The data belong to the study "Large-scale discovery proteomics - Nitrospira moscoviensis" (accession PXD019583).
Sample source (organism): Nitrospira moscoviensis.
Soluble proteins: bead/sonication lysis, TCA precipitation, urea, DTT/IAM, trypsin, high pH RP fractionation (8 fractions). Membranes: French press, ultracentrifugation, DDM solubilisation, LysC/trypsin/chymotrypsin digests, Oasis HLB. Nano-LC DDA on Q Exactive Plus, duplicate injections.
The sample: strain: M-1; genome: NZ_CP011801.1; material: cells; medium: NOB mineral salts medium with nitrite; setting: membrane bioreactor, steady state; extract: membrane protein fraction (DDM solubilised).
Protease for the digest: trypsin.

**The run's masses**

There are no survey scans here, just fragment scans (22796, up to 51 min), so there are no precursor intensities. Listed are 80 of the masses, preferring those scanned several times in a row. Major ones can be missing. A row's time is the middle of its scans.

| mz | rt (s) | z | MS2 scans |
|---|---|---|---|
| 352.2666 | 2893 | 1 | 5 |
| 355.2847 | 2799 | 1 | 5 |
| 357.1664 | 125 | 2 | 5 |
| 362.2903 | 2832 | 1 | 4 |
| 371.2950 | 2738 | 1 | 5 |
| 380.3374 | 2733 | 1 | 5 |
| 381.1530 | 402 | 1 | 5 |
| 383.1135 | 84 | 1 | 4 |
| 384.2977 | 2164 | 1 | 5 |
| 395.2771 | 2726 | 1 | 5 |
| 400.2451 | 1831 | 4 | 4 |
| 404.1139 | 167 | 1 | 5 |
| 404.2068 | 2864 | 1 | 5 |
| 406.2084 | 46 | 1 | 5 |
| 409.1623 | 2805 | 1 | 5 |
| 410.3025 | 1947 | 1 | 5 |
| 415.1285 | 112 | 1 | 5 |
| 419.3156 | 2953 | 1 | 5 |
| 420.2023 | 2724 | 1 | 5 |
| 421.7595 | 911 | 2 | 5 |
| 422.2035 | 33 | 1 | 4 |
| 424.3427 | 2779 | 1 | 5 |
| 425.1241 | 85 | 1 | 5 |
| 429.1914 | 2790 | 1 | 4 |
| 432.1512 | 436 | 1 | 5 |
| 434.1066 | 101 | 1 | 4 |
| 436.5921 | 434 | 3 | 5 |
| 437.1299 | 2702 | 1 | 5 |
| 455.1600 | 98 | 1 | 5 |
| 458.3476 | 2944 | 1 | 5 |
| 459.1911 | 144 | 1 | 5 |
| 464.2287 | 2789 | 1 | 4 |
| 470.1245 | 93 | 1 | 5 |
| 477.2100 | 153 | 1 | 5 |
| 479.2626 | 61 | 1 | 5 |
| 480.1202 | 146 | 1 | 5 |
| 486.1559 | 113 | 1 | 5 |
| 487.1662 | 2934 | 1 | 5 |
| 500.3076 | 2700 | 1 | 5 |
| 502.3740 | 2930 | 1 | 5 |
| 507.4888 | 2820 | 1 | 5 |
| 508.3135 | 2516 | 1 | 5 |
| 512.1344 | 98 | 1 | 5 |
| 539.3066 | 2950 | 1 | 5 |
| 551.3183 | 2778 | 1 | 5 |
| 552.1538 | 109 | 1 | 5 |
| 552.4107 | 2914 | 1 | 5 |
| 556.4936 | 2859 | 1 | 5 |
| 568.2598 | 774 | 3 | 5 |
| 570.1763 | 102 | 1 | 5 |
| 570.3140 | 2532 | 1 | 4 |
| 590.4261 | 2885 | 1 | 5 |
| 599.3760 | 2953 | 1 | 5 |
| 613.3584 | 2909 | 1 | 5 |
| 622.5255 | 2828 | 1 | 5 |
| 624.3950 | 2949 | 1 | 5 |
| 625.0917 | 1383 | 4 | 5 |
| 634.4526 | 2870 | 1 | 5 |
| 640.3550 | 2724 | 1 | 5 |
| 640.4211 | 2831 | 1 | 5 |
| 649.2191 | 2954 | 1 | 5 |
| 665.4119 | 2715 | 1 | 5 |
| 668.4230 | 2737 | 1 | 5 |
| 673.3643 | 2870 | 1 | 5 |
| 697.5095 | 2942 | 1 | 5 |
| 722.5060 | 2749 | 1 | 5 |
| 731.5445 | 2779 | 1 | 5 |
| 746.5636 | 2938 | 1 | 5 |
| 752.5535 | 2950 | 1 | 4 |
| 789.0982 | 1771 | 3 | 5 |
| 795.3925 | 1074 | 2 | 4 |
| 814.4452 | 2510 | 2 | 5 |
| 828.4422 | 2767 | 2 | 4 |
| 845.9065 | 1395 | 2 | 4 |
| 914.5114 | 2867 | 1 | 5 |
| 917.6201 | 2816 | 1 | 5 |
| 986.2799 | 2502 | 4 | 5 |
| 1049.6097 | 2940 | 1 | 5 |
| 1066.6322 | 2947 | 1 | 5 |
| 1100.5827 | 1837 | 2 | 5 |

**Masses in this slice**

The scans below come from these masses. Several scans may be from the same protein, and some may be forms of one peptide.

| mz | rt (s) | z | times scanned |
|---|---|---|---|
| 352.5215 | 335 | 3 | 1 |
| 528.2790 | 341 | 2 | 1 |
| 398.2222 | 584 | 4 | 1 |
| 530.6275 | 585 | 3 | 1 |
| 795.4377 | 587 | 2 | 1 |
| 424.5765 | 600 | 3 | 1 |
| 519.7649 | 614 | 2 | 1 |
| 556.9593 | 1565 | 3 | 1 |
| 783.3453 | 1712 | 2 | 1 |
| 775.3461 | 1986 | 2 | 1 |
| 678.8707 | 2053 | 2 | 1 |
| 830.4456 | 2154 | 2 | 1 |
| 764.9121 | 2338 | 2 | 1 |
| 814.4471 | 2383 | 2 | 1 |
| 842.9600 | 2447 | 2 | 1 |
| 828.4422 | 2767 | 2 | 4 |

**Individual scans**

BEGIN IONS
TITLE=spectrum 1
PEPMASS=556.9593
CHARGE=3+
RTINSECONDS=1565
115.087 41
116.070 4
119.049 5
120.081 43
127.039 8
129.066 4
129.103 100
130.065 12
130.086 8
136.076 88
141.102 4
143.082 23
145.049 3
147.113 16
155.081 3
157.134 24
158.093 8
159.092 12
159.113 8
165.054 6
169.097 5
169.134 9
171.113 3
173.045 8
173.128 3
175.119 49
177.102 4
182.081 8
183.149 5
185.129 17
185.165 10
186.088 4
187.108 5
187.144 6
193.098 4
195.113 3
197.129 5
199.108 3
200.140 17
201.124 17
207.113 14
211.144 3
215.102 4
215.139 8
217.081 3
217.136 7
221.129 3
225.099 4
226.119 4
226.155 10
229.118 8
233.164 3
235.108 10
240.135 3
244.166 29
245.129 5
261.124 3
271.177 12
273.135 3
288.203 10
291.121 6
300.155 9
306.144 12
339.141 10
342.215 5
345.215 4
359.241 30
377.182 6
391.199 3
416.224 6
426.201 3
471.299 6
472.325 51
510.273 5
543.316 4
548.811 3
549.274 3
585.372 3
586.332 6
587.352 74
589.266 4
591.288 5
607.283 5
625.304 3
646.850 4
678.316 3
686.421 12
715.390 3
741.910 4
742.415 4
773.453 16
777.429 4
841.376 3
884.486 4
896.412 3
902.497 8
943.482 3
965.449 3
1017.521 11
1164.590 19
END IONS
Putative IDs: {"AAYAKFDESVDLALR": "very strong, 99%"}
Peak assignments:
- a2, 115.087
- immonium F, 120.081
- immonium Y, 136.076
- b2, 143.082
- int LA-CO, 157.134
- y1-NH3, 158.093
- int SV-CO, 159.113
- int SV-H2O, 169.097
- y1, 175.119
- int LA, 185.129
- int SV, 187.108
- int AK, 200.140
- int DL-CO, 201.124
- int AY-CO, 207.113
- int VD, 215.102
- int ES, 217.081
- int DL, 229.118
- int AY, 235.108
- y2-NH3, 271.177
- y2, 288.203
- int DLA, 300.155
- b3, 306.144
- y3-NH3, 342.215
- y3, 359.241
- b4, 377.182
- int KFD, 391.199
- y4, 472.325
- int YAKF, 510.273
- y5, 587.352
- y11 2+, 646.850
- y6, 686.421
- y7, 773.453
- y8-H2O, 884.486
- b8, 896.412
- y8, 902.497
- y9, 1017.521
- y10, 1164.590

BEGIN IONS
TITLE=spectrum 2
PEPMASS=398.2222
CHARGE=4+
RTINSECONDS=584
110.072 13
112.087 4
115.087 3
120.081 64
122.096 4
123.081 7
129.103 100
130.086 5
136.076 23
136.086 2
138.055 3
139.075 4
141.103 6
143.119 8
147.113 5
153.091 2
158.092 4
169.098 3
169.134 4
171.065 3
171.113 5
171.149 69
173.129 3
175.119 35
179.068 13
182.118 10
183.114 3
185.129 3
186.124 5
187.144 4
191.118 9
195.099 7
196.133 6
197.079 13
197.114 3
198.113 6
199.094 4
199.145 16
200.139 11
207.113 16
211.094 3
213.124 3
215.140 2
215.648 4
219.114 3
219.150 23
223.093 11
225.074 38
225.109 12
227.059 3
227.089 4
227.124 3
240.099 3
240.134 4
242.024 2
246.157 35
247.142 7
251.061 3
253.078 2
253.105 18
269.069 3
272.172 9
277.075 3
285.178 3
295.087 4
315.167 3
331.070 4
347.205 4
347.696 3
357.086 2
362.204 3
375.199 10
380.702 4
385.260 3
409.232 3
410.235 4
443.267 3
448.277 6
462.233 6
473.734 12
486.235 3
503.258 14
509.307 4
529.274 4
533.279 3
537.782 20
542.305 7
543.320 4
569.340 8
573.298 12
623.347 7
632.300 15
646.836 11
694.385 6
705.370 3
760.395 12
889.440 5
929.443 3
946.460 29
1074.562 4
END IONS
Putative IDs: {"VVVFAKGEKEQEAR": "very strong, 99%"}
Peak assignments:
- immonium R-NH3, 112.087
- immonium F, 120.081
- y1-NH3, 158.092
- a2, 171.149
- y1, 175.119
- b2, 199.145
- y2, 246.157
- int KGE, 315.167
- y3, 375.199
- y6 2+, 380.702
- y8 2+, 473.734
- y4-NH3, 486.235
- y4, 503.258
- y9-NH3 2+, 529.274
- y9 2+, 537.782
- y10 2+, 573.298
- y5, 632.300
- y11 2+, 646.836
- y6, 760.395
- y7, 889.440
- y8-NH3, 929.443
- y8, 946.460
- y9, 1074.562

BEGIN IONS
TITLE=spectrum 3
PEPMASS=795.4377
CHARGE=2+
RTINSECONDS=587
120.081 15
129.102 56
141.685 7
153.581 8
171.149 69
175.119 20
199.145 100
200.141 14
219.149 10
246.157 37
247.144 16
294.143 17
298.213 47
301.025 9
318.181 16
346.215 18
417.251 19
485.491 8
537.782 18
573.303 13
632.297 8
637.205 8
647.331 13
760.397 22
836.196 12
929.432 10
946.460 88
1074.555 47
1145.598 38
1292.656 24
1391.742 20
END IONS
Same neutral mass as scan 2, at another charge and at about the same time. The peaks in common include scan 2's y1, y2, y5, y6, y8, y9, y9 2+ and y10 2+.
Putative IDs: {"VVVFAKGEKEQEAR": "very strong, 99%"}
Peak assignments:
- immonium F, 120.081
- a2, 171.149
- y1, 175.119
- b2, 199.145
- int AK, 200.141
- int VF-CO, 219.149
- y2, 246.157
- int VF, 247.144
- b3, 298.213
- int VFA, 318.181
- int VVF, 346.215
- int VVFA, 417.251
- y9 2+, 537.782
- y10 2+, 573.303
- y5, 632.297
- y6, 760.397
- y8-NH3, 929.432
- y8, 946.460
- y9, 1074.555
- y10, 1145.598
- y11, 1292.656
- y12, 1391.742

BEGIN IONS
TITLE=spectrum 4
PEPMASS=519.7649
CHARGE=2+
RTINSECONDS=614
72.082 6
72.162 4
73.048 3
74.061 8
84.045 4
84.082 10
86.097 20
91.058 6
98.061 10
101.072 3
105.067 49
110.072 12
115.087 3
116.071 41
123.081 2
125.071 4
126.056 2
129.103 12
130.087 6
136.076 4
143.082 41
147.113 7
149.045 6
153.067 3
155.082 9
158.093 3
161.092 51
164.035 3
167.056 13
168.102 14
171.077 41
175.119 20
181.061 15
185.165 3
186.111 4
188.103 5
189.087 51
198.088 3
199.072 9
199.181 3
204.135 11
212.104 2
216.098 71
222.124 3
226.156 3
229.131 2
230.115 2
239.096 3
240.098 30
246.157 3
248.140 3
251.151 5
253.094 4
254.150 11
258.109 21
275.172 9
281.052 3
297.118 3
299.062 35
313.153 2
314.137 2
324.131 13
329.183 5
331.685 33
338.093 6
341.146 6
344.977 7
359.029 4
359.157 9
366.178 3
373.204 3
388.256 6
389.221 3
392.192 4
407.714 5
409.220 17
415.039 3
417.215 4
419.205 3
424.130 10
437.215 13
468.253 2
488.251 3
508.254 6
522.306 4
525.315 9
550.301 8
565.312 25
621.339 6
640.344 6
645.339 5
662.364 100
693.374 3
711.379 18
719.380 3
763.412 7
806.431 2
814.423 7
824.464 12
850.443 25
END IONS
Putative IDs: {"STSTPGVYAR": "very strong, 99%"}
Peak assignments:
- immonium V, 72.082
- immonium T, 74.061
- immonium Y, 136.076
- y1-NH3, 158.093
- a2, 161.092
- b2-H2O, 171.077
- y1, 175.119
- b2, 189.087
- y2-NH3, 229.131
- y2, 246.157
- int PGV, 254.150
- b3-H2O, 258.109
- y6 2+, 331.685
- b4-H2O, 359.157
- y7-H2O 2+, 373.204
- y3-NH3, 392.192
- y3, 409.220
- y8-NH3 2+, 417.215
- int PGVYA, 488.251
- y5, 565.312
- y6-NH3, 645.339
- y6, 662.364
- y7, 763.412
- y8, 850.443

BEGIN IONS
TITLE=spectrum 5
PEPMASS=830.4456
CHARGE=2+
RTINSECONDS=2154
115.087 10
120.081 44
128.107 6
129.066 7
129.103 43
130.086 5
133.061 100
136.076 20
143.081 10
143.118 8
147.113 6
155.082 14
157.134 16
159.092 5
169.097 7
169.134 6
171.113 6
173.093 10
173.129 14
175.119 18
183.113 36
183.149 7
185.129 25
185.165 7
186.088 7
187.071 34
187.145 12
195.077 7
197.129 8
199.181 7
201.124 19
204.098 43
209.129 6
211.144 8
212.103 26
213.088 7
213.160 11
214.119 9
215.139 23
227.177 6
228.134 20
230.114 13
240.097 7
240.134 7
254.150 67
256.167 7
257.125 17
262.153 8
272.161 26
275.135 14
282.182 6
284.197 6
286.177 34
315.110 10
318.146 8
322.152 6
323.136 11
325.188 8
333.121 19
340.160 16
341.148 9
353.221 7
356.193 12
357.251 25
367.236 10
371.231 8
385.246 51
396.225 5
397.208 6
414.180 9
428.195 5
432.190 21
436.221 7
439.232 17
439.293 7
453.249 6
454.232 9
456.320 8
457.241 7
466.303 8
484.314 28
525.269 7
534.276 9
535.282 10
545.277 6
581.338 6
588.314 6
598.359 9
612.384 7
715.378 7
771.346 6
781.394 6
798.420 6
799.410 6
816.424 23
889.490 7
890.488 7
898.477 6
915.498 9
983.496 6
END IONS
Putative IDs: {"VTALVNW[Dioxidation]VQQTLAAN": "strong, 90%"}
Peak assignments:
- y1, 133.061
- immonium W, 159.092
- a2, 173.129
- b2-H2O, 183.113
- y2-H2O, 186.088
- y2-NH3, 187.071
- b2, 201.124
- y2, 204.098
- b3-H2O, 254.150
- int LAA, 256.167
- y3-H2O, 257.125
- b3, 272.161
- y3, 275.135
- int ALV, 284.197
- int TAL, 286.177
- int VQQ, 356.193
- a4, 357.251
- b4-H2O, 367.236
- b4, 385.246
- int VNW[Dioxidation], 432.190
- a5, 456.320
- int VQQT, 457.241
- b5-H2O, 466.303
- b5, 484.314
- int LVNW[Dioxidation], 545.277
- b6-NH3, 581.338
- b6, 598.359
- b7-H2O, 798.420
- b7-NH3, 799.410
- b7, 816.424
- b8-NH3, 898.477
- b8, 915.498

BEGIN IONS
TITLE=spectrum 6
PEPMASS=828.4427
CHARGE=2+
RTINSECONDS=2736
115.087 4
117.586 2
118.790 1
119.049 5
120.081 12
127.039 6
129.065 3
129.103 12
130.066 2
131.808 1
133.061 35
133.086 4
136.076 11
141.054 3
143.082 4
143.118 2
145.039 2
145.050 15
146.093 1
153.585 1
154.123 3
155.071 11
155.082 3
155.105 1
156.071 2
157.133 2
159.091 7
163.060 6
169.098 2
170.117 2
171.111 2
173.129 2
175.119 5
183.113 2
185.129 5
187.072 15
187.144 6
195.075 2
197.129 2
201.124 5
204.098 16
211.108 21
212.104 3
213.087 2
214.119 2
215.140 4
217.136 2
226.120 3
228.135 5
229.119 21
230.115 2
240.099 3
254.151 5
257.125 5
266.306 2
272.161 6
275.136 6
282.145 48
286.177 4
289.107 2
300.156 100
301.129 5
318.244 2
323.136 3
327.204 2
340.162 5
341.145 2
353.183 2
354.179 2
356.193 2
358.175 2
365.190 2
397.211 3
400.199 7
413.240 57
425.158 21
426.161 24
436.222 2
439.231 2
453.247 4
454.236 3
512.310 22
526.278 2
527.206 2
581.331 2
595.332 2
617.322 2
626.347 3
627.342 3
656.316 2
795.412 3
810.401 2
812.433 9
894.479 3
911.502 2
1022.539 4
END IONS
Compared with scan 5, the neutral mass is about 4.01 Da lighter. Recurring here: scan 5's y1, y2 and y3. Shifted by that mass: that scan's b7 to 812.433, b8 to 911.502.
Putative IDs: {"[Formyl]-VTALVNWVQQTLAAN": "strong, 90%"}
Peak assignments:
- int AA-CO, 115.087
- y1, 133.061
- int AA, 143.082
- int AL-CO, 157.133
- immonium W, 159.091
- int AL, 185.129
- y2-NH3, 187.072
- int TL-CO, 187.144
- int TL-H2O, 197.129
- a2, 201.124
- y2, 204.098
- b2-H2O, 211.108
- int QT-H2O, 212.104
- int VN, 214.119
- int TL, 215.140
- int VQ, 228.135
- b2, 229.119
- int QT, 230.115
- y3-H2O, 257.125
- a3, 272.161
- y3, 275.136
- b3-H2O, 282.145
- int TAL, 286.177
- b3, 300.156
- int NW, 301.129
- int LVN, 327.204
- int QQT-H2O, 340.162
- int VQQ, 356.193
- int QQT, 358.175
- int VNW, 400.199
- b4, 413.240
- b5, 512.310
- y6, 617.322
- b6, 626.347
- b7-NH3, 795.412
- b7, 812.433
- b8-NH3, 894.479
- b8, 911.502
- b9-NH3, 1022.539

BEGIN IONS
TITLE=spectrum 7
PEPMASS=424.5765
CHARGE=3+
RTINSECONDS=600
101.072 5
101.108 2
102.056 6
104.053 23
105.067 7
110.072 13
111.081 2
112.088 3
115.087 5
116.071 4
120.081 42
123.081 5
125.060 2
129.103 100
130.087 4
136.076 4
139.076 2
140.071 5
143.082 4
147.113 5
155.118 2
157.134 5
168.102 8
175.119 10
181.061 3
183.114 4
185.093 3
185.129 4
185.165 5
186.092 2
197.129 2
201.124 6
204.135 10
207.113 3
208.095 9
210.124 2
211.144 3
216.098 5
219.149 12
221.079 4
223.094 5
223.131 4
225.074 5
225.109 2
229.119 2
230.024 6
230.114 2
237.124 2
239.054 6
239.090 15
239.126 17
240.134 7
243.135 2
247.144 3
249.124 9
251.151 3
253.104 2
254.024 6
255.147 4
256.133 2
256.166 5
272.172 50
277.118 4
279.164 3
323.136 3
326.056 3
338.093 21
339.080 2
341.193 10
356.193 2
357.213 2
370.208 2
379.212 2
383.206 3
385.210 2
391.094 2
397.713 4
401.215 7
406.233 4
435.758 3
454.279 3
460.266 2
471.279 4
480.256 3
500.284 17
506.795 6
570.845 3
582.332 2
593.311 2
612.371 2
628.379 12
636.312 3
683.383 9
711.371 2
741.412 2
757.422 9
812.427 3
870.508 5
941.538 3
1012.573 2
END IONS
Putative IDs: {"MKAALEKVEPR": "very strong, 99%"}
Peak assignments:
- immonium K, 101.108
- immonium E, 102.056
- immonium M, 104.053
- immonium R-NH3, 112.088
- y1, 175.119
- y2-NH3, 255.147
- int AAL, 256.166
- y2, 272.172
- int EKV, 357.213
- y6-H2O 2+, 370.208
- y6 2+, 379.212
- y3-H2O, 383.206
- int AALE, 385.210
- y3, 401.215
- y7 2+, 435.758
- y8 2+, 471.279
- y4, 500.284
- y9 2+, 506.795
- y10 2+, 570.845
- y5, 628.379
- y6, 757.422
- y7, 870.508
- y8, 941.538
- y9, 1012.573

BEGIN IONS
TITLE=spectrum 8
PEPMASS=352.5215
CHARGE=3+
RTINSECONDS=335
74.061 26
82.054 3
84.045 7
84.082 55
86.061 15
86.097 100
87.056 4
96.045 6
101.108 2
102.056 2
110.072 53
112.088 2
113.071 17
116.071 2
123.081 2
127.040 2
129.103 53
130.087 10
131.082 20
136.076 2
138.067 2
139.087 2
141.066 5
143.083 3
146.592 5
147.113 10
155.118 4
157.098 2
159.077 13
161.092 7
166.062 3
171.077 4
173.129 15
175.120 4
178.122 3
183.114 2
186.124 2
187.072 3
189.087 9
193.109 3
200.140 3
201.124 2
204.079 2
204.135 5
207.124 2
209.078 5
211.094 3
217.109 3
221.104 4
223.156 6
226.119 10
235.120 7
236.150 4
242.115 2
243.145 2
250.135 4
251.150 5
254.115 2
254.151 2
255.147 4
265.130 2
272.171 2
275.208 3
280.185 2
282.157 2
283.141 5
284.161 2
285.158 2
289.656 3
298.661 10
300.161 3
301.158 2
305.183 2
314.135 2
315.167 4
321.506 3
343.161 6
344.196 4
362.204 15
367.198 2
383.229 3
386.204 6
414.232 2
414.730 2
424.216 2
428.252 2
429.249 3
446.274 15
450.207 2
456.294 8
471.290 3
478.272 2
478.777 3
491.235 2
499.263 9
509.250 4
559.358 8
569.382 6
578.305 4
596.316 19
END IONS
Putative IDs: {"GTTSLPHGTGK": "very strong, 99%"}
Peak assignments:
- y1 2+, 74.061
- immonium K-NH3, 84.082
- immonium L/I, 86.097
- immonium K, 101.108
- immonium H, 110.072
- y1-H2O, 129.103
- y1-NH3, 130.087
- a2, 131.082
- b2-H2O, 141.066
- y1, 147.113
- b2, 159.077
- int TS-CO, 161.092
- int TS-H2O, 171.077
- int SL-CO, 173.129
- int SL-H2O, 183.114
- y2-H2O, 186.124
- int TS, 189.087
- int SL, 201.124
- y2, 204.135
- int PH-CO, 207.124
- int PH, 235.120
- b3-H2O, 242.115
- y5 2+, 250.135
- y6-H2O 2+, 289.656
- y6 2+, 298.661
- y3, 305.183
- y4-H2O, 344.196
- y4, 362.204
- int PHGTG, 450.207
- y5, 499.263
- y6-H2O, 578.305
- y6, 596.316

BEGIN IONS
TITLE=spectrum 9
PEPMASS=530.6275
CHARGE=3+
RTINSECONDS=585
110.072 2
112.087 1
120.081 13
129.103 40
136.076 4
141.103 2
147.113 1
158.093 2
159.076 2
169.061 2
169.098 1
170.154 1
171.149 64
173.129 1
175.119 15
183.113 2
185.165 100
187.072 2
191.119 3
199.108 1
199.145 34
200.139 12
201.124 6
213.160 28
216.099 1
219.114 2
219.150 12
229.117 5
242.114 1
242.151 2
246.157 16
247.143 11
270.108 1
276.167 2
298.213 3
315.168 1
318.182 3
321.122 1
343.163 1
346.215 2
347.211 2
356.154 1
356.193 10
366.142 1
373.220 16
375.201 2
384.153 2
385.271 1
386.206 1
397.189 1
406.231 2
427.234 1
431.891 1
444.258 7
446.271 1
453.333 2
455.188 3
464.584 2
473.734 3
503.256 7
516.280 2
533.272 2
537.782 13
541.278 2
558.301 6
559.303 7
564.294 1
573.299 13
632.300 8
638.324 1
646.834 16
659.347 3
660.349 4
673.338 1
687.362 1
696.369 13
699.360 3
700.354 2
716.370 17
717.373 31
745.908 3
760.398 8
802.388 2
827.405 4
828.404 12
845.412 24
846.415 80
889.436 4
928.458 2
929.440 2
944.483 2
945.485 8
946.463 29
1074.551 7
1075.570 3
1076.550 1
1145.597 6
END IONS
The same neutral mass as scan 3, at another charge and at about the same time. Recurring here: that scan's y2, y5, y6, y8, y9, y9 2+, y10 and y10 2+.
Putative IDs: {"VVVFAKGEKEQEAR": "very strong, 99%"}
Peak assignments:
- immonium R-NH3, 112.087
- immonium F, 120.081
- y1-NH3, 158.093
- a2, 171.149
- y1, 175.119
- b2, 199.145
- y2, 246.157
- b3, 298.213
- int KGE, 315.168
- int VFA, 318.182
- int VVF, 346.215
- int FAK, 347.211
- y3, 375.201
- int KEQ, 386.206
- y12 3+, 464.584
- y8 2+, 473.734
- y4, 503.256
- y9 2+, 537.782
- y10-H2O 2+, 564.294
- y10 2+, 573.299
- y5, 632.300
- y11-NH3 2+, 638.324
- y11 2+, 646.834
- y12-H2O 2+, 687.362
- y12 2+, 696.369
- y13 2+, 745.908
- y6, 760.398
- y7, 889.436
- y8-H2O, 928.458
- y8-NH3, 929.440
- y8, 946.463
- y9, 1074.551
- y10, 1145.597
Probable co-eluting peptide: LVEGTNAPTR (2+, m/z 529.29): b2 213.160, y2 276.167, y3 373.220, y4 444.258, y5 558.301, y6 659.347, y7 716.370, y8 845.412, y9 944.483

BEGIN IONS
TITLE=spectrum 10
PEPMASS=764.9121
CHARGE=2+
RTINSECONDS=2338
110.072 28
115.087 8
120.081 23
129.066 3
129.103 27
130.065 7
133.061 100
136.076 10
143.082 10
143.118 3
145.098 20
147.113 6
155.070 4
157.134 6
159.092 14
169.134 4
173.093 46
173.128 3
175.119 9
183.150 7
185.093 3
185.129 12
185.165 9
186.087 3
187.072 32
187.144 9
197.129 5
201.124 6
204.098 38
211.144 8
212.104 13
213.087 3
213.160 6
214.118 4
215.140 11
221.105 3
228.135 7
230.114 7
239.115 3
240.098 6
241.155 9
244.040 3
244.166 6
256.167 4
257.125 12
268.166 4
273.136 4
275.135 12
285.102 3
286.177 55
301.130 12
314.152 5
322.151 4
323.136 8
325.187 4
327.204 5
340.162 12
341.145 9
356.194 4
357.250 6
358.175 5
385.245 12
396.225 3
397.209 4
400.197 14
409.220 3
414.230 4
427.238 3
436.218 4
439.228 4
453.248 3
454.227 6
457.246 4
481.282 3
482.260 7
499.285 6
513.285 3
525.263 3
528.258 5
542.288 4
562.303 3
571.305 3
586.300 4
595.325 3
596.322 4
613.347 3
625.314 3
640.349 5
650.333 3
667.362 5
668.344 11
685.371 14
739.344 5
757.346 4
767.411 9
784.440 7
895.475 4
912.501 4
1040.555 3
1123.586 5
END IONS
Against scan 6, the neutral mass is about 127.06 Da lighter. Recurring here: that scan's y1, y2 and y3. Moved by the same mass: scan 6's b3 to 173.093 (b2 here), b4 to 286.177 (b3 here), b5 to 385.245 (b4 here), b6 to 499.285 (b5 here), b7 to 685.371 (b6 here).
Putative IDs: {"TALVNWVQQTLAAN": "very strong, 99%"}
Peak assignments:
- int AA-CO, 115.087
- y1, 133.061
- int AA, 143.082
- a2, 145.098
- int AL-CO, 157.134
- immonium W, 159.092
- b2, 173.093
- int AL, 185.129
- int LV-CO, 185.165
- y2-H2O, 186.087
- y2-NH3, 187.072
- int TL-CO, 187.144
- int TL-H2O, 197.129
- y2, 204.098
- int QT-H2O, 212.104
- int LV, 213.160
- int VN, 214.118
- int TL, 215.140
- int VQ, 228.135
- int QT, 230.114
- int LAA, 256.167
- y3-H2O, 257.125
- b3-H2O, 268.166
- int NW-CO, 273.136
- y3, 275.135
- b3, 286.177
- int NW, 301.130
- int LVN, 327.204
- int QQT-H2O, 340.162
- int VQQ, 356.194
- a4, 357.250
- int QQT, 358.175
- b4, 385.245
- int VNW, 400.197
- b5-H2O, 481.282
- b5-NH3, 482.260
- b5, 499.285
- int LVNW, 513.285
- int NWVQ, 528.258
- b6-H2O, 667.362
- b6-NH3, 668.344
- b6, 685.371
- b7-NH3, 767.411
- b7, 784.440
- b8-NH3, 895.475
- b8, 912.501
- b9, 1040.555
- b10-H2O, 1123.586

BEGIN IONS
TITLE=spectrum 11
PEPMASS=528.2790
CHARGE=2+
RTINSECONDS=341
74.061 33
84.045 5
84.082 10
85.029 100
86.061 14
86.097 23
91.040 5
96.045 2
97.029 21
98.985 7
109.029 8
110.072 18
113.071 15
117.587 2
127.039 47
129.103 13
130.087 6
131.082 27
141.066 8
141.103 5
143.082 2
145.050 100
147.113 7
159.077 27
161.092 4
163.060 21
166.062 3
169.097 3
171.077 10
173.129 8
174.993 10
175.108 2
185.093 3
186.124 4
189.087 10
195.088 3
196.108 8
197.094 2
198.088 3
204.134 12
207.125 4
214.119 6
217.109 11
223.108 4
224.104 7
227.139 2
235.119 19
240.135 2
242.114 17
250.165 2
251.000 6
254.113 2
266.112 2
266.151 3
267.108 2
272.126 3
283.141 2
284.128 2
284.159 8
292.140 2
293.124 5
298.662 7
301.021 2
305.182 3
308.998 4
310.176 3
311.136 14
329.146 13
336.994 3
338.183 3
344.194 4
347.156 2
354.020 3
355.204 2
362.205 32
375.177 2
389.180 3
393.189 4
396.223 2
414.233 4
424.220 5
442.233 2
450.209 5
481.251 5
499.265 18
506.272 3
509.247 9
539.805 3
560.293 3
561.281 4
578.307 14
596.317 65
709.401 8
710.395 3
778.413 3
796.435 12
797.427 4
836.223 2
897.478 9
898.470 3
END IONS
The same neutral mass as scan 8, at another charge and at about the same time. Recurring here: that scan's b2, y1, y2, y3, y4, y5, y6 and y6 2+.
Putative IDs: {"GTTSLPHGTGK": "very strong, 99%"}
Peak assignments:
- immonium T, 74.061
- immonium K-NH3, 84.082
- immonium L/I, 86.097
- immonium H, 110.072
- y1-H2O, 129.103
- y1-NH3, 130.087
- a2, 131.082
- b2-H2O, 141.066
- y1, 147.113
- b2, 159.077
- y2-H2O, 186.124
- y2, 204.134
- b3-H2O, 242.114
- int PHG, 292.140
- y6 2+, 298.662
- y3, 305.182
- b4-H2O, 329.146
- y4-H2O, 344.194
- b4, 347.156
- y7 2+, 355.204
- y4, 362.205
- int PHGT, 393.189
- b5-H2O, 442.233
- int PHGTG, 450.209
- y5-H2O, 481.251
- y5, 499.265
- y6-H2O, 578.307
- y6, 596.317
- y7, 709.401
- y8-H2O, 778.413
- y8, 796.435
- y9, 897.478

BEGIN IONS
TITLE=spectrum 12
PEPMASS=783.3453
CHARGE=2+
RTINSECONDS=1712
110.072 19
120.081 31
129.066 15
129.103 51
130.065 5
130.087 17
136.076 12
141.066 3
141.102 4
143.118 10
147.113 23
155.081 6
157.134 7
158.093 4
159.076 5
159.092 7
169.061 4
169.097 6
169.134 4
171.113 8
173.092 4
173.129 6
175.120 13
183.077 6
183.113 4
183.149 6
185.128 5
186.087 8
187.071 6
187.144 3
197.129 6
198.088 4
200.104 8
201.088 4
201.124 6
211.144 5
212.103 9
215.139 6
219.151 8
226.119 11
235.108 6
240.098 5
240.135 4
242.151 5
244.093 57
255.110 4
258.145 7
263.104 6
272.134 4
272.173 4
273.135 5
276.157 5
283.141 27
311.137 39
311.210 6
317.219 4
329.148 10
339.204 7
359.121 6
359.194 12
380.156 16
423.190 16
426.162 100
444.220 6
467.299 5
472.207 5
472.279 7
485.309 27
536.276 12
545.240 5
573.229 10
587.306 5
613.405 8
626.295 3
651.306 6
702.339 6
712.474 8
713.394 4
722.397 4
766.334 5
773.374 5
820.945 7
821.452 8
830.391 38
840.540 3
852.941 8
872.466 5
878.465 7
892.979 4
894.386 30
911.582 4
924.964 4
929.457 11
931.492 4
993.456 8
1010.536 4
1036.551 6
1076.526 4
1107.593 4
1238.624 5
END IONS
Putative IDs: {"[Gln->pyro-Glu]-QAGADFVGADDLM[Oxidation]EK": "very strong, 99%"}
Peak assignments:
- immonium F, 120.081
- y1-H2O, 129.103
- y1-NH3, 130.087
- y1, 147.113
- a2, 155.081
- b2, 183.077
- int AGA, 200.104
- a3, 212.103
- b3, 240.098
- int GAD, 244.093
- y2-H2O, 258.145
- y2, 276.157
- a4, 283.141
- b4, 311.137
- int GADD, 359.121
- y3-CH4SO, 359.194
- y3, 423.190
- b5, 426.162
- y4-CH4SO, 472.279
- y4, 536.276
- a6, 545.240
- b6, 573.229
- y5-CH4SO, 587.306
- y5, 651.306
- y6, 766.334
- y7-CH4SO, 773.374
- y8-CH4SO, 830.391
- y8, 894.386
- y9-CH4SO, 929.457
- y9, 993.456
- y10-CH4SO, 1076.526

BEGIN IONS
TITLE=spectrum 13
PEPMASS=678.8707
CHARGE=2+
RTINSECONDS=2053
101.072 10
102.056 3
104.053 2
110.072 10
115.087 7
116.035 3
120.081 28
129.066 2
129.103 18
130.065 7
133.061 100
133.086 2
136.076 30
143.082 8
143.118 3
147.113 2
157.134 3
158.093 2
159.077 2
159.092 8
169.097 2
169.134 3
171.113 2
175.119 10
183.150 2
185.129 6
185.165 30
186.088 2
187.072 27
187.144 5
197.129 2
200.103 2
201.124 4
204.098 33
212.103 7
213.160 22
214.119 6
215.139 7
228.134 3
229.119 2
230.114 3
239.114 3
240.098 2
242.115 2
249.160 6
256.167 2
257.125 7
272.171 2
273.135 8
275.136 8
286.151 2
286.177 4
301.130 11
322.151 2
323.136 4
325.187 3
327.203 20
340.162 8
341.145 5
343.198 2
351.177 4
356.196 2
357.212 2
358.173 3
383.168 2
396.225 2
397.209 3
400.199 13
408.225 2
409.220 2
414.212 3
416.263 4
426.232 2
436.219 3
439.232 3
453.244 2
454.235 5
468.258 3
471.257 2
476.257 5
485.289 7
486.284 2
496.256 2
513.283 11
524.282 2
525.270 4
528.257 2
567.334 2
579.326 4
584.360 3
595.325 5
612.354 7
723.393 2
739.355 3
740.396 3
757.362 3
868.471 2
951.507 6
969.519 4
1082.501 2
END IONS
Relative to scan 10, this peptide measures about 172.08 Da lighter. The peaks in common include that scan's y1, y2 and y3. Shifted by that mass: that scan's b4 to 213.160 (b2 here), b5 to 327.203 (b3 here), b6 to 513.283 (b4 here), b7 to 612.354 (b5 here), b9 to 868.471 (b7 here).
Putative IDs: {"LVNWVQQTLAAN": "very strong, 99%"}
Peak assignments:
- immonium Q, 101.072
- int AA-CO, 115.087
- y1-NH3, 116.035
- y1, 133.061
- int AA, 143.082
- int LA-CO, 157.134
- immonium W, 159.092
- int LA, 185.129
- a2, 185.165
- y2-H2O, 186.088
- y2-NH3, 187.072
- int TL-CO, 187.144
- int TL-H2O, 197.129
- y2, 204.098
- int QT-H2O, 212.103
- b2, 213.160
- int VN, 214.119
- int TL, 215.139
- int VQ, 228.134
- int QT, 230.114
- int LAA, 256.167
- y3-H2O, 257.125
- int NW-CO, 273.135
- y3, 275.136
- int TLA, 286.177
- int NW, 301.130
- int QTL-H2O, 325.187
- b3, 327.203
- int QQT-H2O, 340.162
- int QTL, 343.198
- int VQQ, 356.196
- int TLAA, 357.212
- int QQT, 358.173
- int VNW, 400.199
- int WVQ, 414.212
- y5-H2O, 471.257
- a4, 485.289
- b4-NH3, 496.256
- b4, 513.283
- int NWVQ, 528.257
- a5, 584.360
- b5-NH3, 595.325
- b5, 612.354
- b7, 868.471
- b8-H2O, 951.507
- b8, 969.519

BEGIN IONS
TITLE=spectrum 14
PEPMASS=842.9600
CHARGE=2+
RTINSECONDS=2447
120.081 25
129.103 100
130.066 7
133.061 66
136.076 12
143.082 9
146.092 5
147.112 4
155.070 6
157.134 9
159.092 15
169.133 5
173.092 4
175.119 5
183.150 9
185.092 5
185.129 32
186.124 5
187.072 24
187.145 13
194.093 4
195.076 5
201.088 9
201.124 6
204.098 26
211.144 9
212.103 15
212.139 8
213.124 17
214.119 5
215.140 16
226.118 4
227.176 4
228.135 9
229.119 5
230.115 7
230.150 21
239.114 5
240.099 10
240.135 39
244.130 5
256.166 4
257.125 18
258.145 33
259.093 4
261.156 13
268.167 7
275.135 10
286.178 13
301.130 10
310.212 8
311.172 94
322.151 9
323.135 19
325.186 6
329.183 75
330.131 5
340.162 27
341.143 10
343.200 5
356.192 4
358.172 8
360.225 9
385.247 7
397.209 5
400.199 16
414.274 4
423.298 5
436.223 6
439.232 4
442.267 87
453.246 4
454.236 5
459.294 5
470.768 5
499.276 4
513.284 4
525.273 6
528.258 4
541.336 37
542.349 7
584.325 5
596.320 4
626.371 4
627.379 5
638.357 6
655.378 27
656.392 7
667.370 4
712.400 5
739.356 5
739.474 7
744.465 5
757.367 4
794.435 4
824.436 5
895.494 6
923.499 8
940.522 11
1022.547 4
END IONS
Against scan 5, the neutral mass is about 25.03 Da heavier. The peaks in common include scan 5's y1, y2 and y3. Shifted by that mass: that scan's b8 to 940.522.
Putative IDs: {"[Carbamidomethyl]-VTALVNWVQQTLAAN": "moderate, 75%"}
Peak assignments:
- a1, 129.103
- y1, 133.061
- int AA, 143.082
- int AL-CO, 157.134
- immonium W, 159.092
- int TA, 173.092
- int AL, 185.129
- int VN-CO, 186.124
- y2-NH3, 187.072
- int TL-CO, 187.145
- y2, 204.098
- int QT-H2O, 212.103
- int VN, 214.119
- int TL, 215.140
- int VQ, 228.135
- int QT, 230.115
- a2, 230.150
- b2-H2O, 240.135
- int LAA, 256.166
- y3-H2O, 257.125
- b2, 258.145
- int TAL-H2O, 268.167
- y3, 275.135
- int TAL, 286.178
- int NW, 301.130
- b3-H2O, 311.172
- int QTL-H2O, 325.186
- b3, 329.183
- int QQT-H2O, 340.162
- int QTL, 343.200
- int VQQ, 356.192
- int QQT, 358.172
- int TALV, 385.247
- int VNW, 400.199
- a4, 414.274
- b4, 442.267
- int LVNW, 513.284
- int NWVQ, 528.258
- b5, 541.336
- b6-NH3, 638.357
- b6, 655.378
- b7-NH3, 824.436
- b8-NH3, 923.499
- b8, 940.522

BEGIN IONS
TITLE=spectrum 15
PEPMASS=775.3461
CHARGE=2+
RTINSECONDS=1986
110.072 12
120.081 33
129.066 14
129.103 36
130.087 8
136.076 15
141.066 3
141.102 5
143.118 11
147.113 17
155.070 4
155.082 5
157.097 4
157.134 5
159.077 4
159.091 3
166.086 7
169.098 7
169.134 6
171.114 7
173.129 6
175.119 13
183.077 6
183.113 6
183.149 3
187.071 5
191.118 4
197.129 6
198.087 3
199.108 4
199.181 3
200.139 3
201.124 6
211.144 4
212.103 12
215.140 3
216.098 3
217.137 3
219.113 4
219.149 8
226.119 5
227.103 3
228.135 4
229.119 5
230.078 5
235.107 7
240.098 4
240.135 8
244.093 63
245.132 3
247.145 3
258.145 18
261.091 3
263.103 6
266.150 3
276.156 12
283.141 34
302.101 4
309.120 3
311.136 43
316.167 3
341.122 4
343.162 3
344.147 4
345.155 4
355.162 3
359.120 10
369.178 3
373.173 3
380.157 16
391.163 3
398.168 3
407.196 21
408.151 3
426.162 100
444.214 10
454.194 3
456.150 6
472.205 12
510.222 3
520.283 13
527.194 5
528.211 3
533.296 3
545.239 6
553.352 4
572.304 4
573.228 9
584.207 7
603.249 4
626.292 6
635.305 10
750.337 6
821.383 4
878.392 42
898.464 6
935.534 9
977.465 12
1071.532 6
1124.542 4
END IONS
Relative to scan 12, this peptide measures about 16.00 Da lighter. The peaks in common include that scan's b2, b3, b4, b5, b6, y1 and y2. Shifted by that mass: scan 12's y3 to 407.196, y4 to 520.283, y5 to 635.305, y6 to 750.337, y8 to 878.392.
Putative IDs: {"[Gln->pyro-Glu]-QAGADFVGADDLMEK": "very strong, 99%"}
Peak assignments:
- immonium F, 120.081
- int AG, 129.066
- y1-H2O, 129.103
- y1-NH3, 130.087
- y1, 147.113
- a2, 155.082
- int VG, 157.097
- int AD-CO, 159.077
- b2, 183.077
- int AD, 187.071
- int DL-CO, 201.124
- a3, 212.103
- int LM-CO, 217.137
- int FV-CO, 219.149
- int VGA, 228.135
- int DL, 229.119
- int DF-CO, 235.107
- b3, 240.098
- int GAD, 244.093
- int LM, 245.132
- int FV, 247.145
- y2-H2O, 258.145
- int ME, 261.091
- int DF, 263.103
- y2, 276.156
- a4, 283.141
- int ADD, 302.101
- b4, 311.136
- int VGAD, 343.162
- int DDL, 344.147
- int GADD, 359.120
- int GADF, 391.163
- a5, 398.168
- y3, 407.196
- b5-H2O, 408.151
- b5, 426.162
- y4, 520.283
- a6, 545.239
- b6, 573.228
- y5, 635.305
- y6, 750.337
- y7, 821.383
- y8, 878.392
- y9, 977.465
- y10, 1124.542

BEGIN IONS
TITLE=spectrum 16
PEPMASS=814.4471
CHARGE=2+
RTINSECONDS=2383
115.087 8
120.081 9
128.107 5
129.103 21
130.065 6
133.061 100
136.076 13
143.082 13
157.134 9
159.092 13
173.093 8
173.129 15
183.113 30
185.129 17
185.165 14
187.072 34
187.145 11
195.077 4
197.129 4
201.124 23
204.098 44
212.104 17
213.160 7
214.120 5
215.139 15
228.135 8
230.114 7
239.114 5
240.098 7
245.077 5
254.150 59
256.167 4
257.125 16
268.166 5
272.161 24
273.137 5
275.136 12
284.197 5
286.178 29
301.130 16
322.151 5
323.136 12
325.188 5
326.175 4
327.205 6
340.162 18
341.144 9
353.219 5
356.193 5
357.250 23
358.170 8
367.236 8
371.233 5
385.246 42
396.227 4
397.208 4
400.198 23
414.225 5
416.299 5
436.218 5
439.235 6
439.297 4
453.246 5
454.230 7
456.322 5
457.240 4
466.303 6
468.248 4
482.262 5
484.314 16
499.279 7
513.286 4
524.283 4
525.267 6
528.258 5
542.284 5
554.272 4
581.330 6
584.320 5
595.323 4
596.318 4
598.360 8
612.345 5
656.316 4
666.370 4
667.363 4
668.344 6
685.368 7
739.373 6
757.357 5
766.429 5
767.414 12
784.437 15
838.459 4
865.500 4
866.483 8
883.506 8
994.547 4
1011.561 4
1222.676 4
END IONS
Relative to scan 6, the neutral mass is about 27.99 Da lighter. Recurring here: that scan's y1, y2 and y3. Moved by the same mass: scan 6's b2 to 201.124, b3 to 272.161, b4 to 385.246, b5 to 484.314, b6 to 598.360.
Putative IDs: {"VTALVNWVQQTLAAN": "very strong, 99%"}
Peak assignments:
- int AA-CO, 115.087
- y1, 133.061
- int AA, 143.082
- int AL-CO, 157.134
- immonium W, 159.092
- int TA, 173.093
- a2, 173.129
- b2-H2O, 183.113
- int AL, 185.129
- int LV-CO, 185.165
- y2-NH3, 187.072
- int TL-CO, 187.145
- int TL-H2O, 197.129
- b2, 201.124
- y2, 204.098
- int QT-H2O, 212.104
- int LV, 213.160
- int VN, 214.120
- int TL, 215.139
- int VQ, 228.135
- int QT, 230.114
- b3-H2O, 254.150
- int LAA, 256.167
- y3-H2O, 257.125
- int TAL-H2O, 268.166
- b3, 272.161
- int NW-CO, 273.137
- y3, 275.136
- int ALV, 284.197
- int TAL, 286.178
- int NW, 301.130
- int LVN, 327.205
- int QQT-H2O, 340.162
- int VQQ, 356.193
- a4, 357.250
- int QQT, 358.170
- b4-H2O, 367.236
- b4, 385.246
- int VNW, 400.198
- a5, 456.322
- int VQQT, 457.240
- b5-H2O, 466.303
- b5, 484.314
- int LVNW, 513.286
- int NWVQ, 528.258
- b6-NH3, 581.330
- b6, 598.360
- b7-H2O, 766.429
- b7-NH3, 767.414
- b7, 784.437
- b8-H2O, 865.500
- b8-NH3, 866.483
- b8, 883.506
- b9-NH3, 994.547
- b9, 1011.561

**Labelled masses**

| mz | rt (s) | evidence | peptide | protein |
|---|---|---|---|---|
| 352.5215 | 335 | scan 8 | GTTSLPHGTGK | rplA |
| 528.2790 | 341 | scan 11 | GTTSLPHGTGK | rplA |
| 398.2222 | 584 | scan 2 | VVVFAKGEKEQEAR | rplA |
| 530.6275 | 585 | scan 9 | VVVFAKGEKEQEAR | rplA |
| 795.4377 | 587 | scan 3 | VVVFAKGEKEQEAR | rplA |
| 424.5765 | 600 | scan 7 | MKAALEKVEPR | rplA |
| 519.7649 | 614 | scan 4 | STSTPGVYAR | Chymotrypsinogen A (P00766) of Bos taurus, a contaminant |
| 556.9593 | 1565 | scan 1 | AAYAKFDESVDLALR | rplA |
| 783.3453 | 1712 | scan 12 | [Gln->pyro-Glu]-QAGADFVGADDLM[Oxidation]EK | rplA |
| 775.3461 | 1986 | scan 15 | [Gln->pyro-Glu]-QAGADFVGADDLMEK | rplA |
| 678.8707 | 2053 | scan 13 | LVNWVQQTLAAN | Chymotrypsinogen A (P00766) of Bos taurus, a contaminant |
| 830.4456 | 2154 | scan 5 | VTALVNW[Dioxidation]VQQTLAAN | Chymotrypsinogen A (P00766) of Bos taurus, a contaminant |
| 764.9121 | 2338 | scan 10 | TALVNWVQQTLAAN | Chymotrypsinogen A (P00766) of Bos taurus, a contaminant |
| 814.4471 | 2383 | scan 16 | VTALVNWVQQTLAAN | Chymotrypsinogen A (P00766) of Bos taurus, a contaminant |
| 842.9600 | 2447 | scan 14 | [Carbamidomethyl]-VTALVNWVQQTLAAN (uncertain) | Chymotrypsinogen A (P00766) of Bos taurus, a contaminant, if the peptide is right |
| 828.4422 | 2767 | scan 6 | [Formyl]-VTALVNWVQQTLAAN | Chymotrypsinogen A (P00766) of Bos taurus, a contaminant |

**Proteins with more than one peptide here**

- Scans 1, 2, 3, 7, 8, 9, 11, 12 and 15: 5 peptides of Large ribosomal subunit protein uL1 (rplA, A0A0K2G9K8). These scans cover residues 5-15, 29-43, 57-67 and 71-99 of its 230 residues.
- Scans 4, 5, 6, 10, 13 and 16: 4 peptides of Chymotrypsinogen A (P00766, Bos taurus), a common contaminant. These scans cover residues 221-245 of its 245 residues. Scan 14 may belong here too.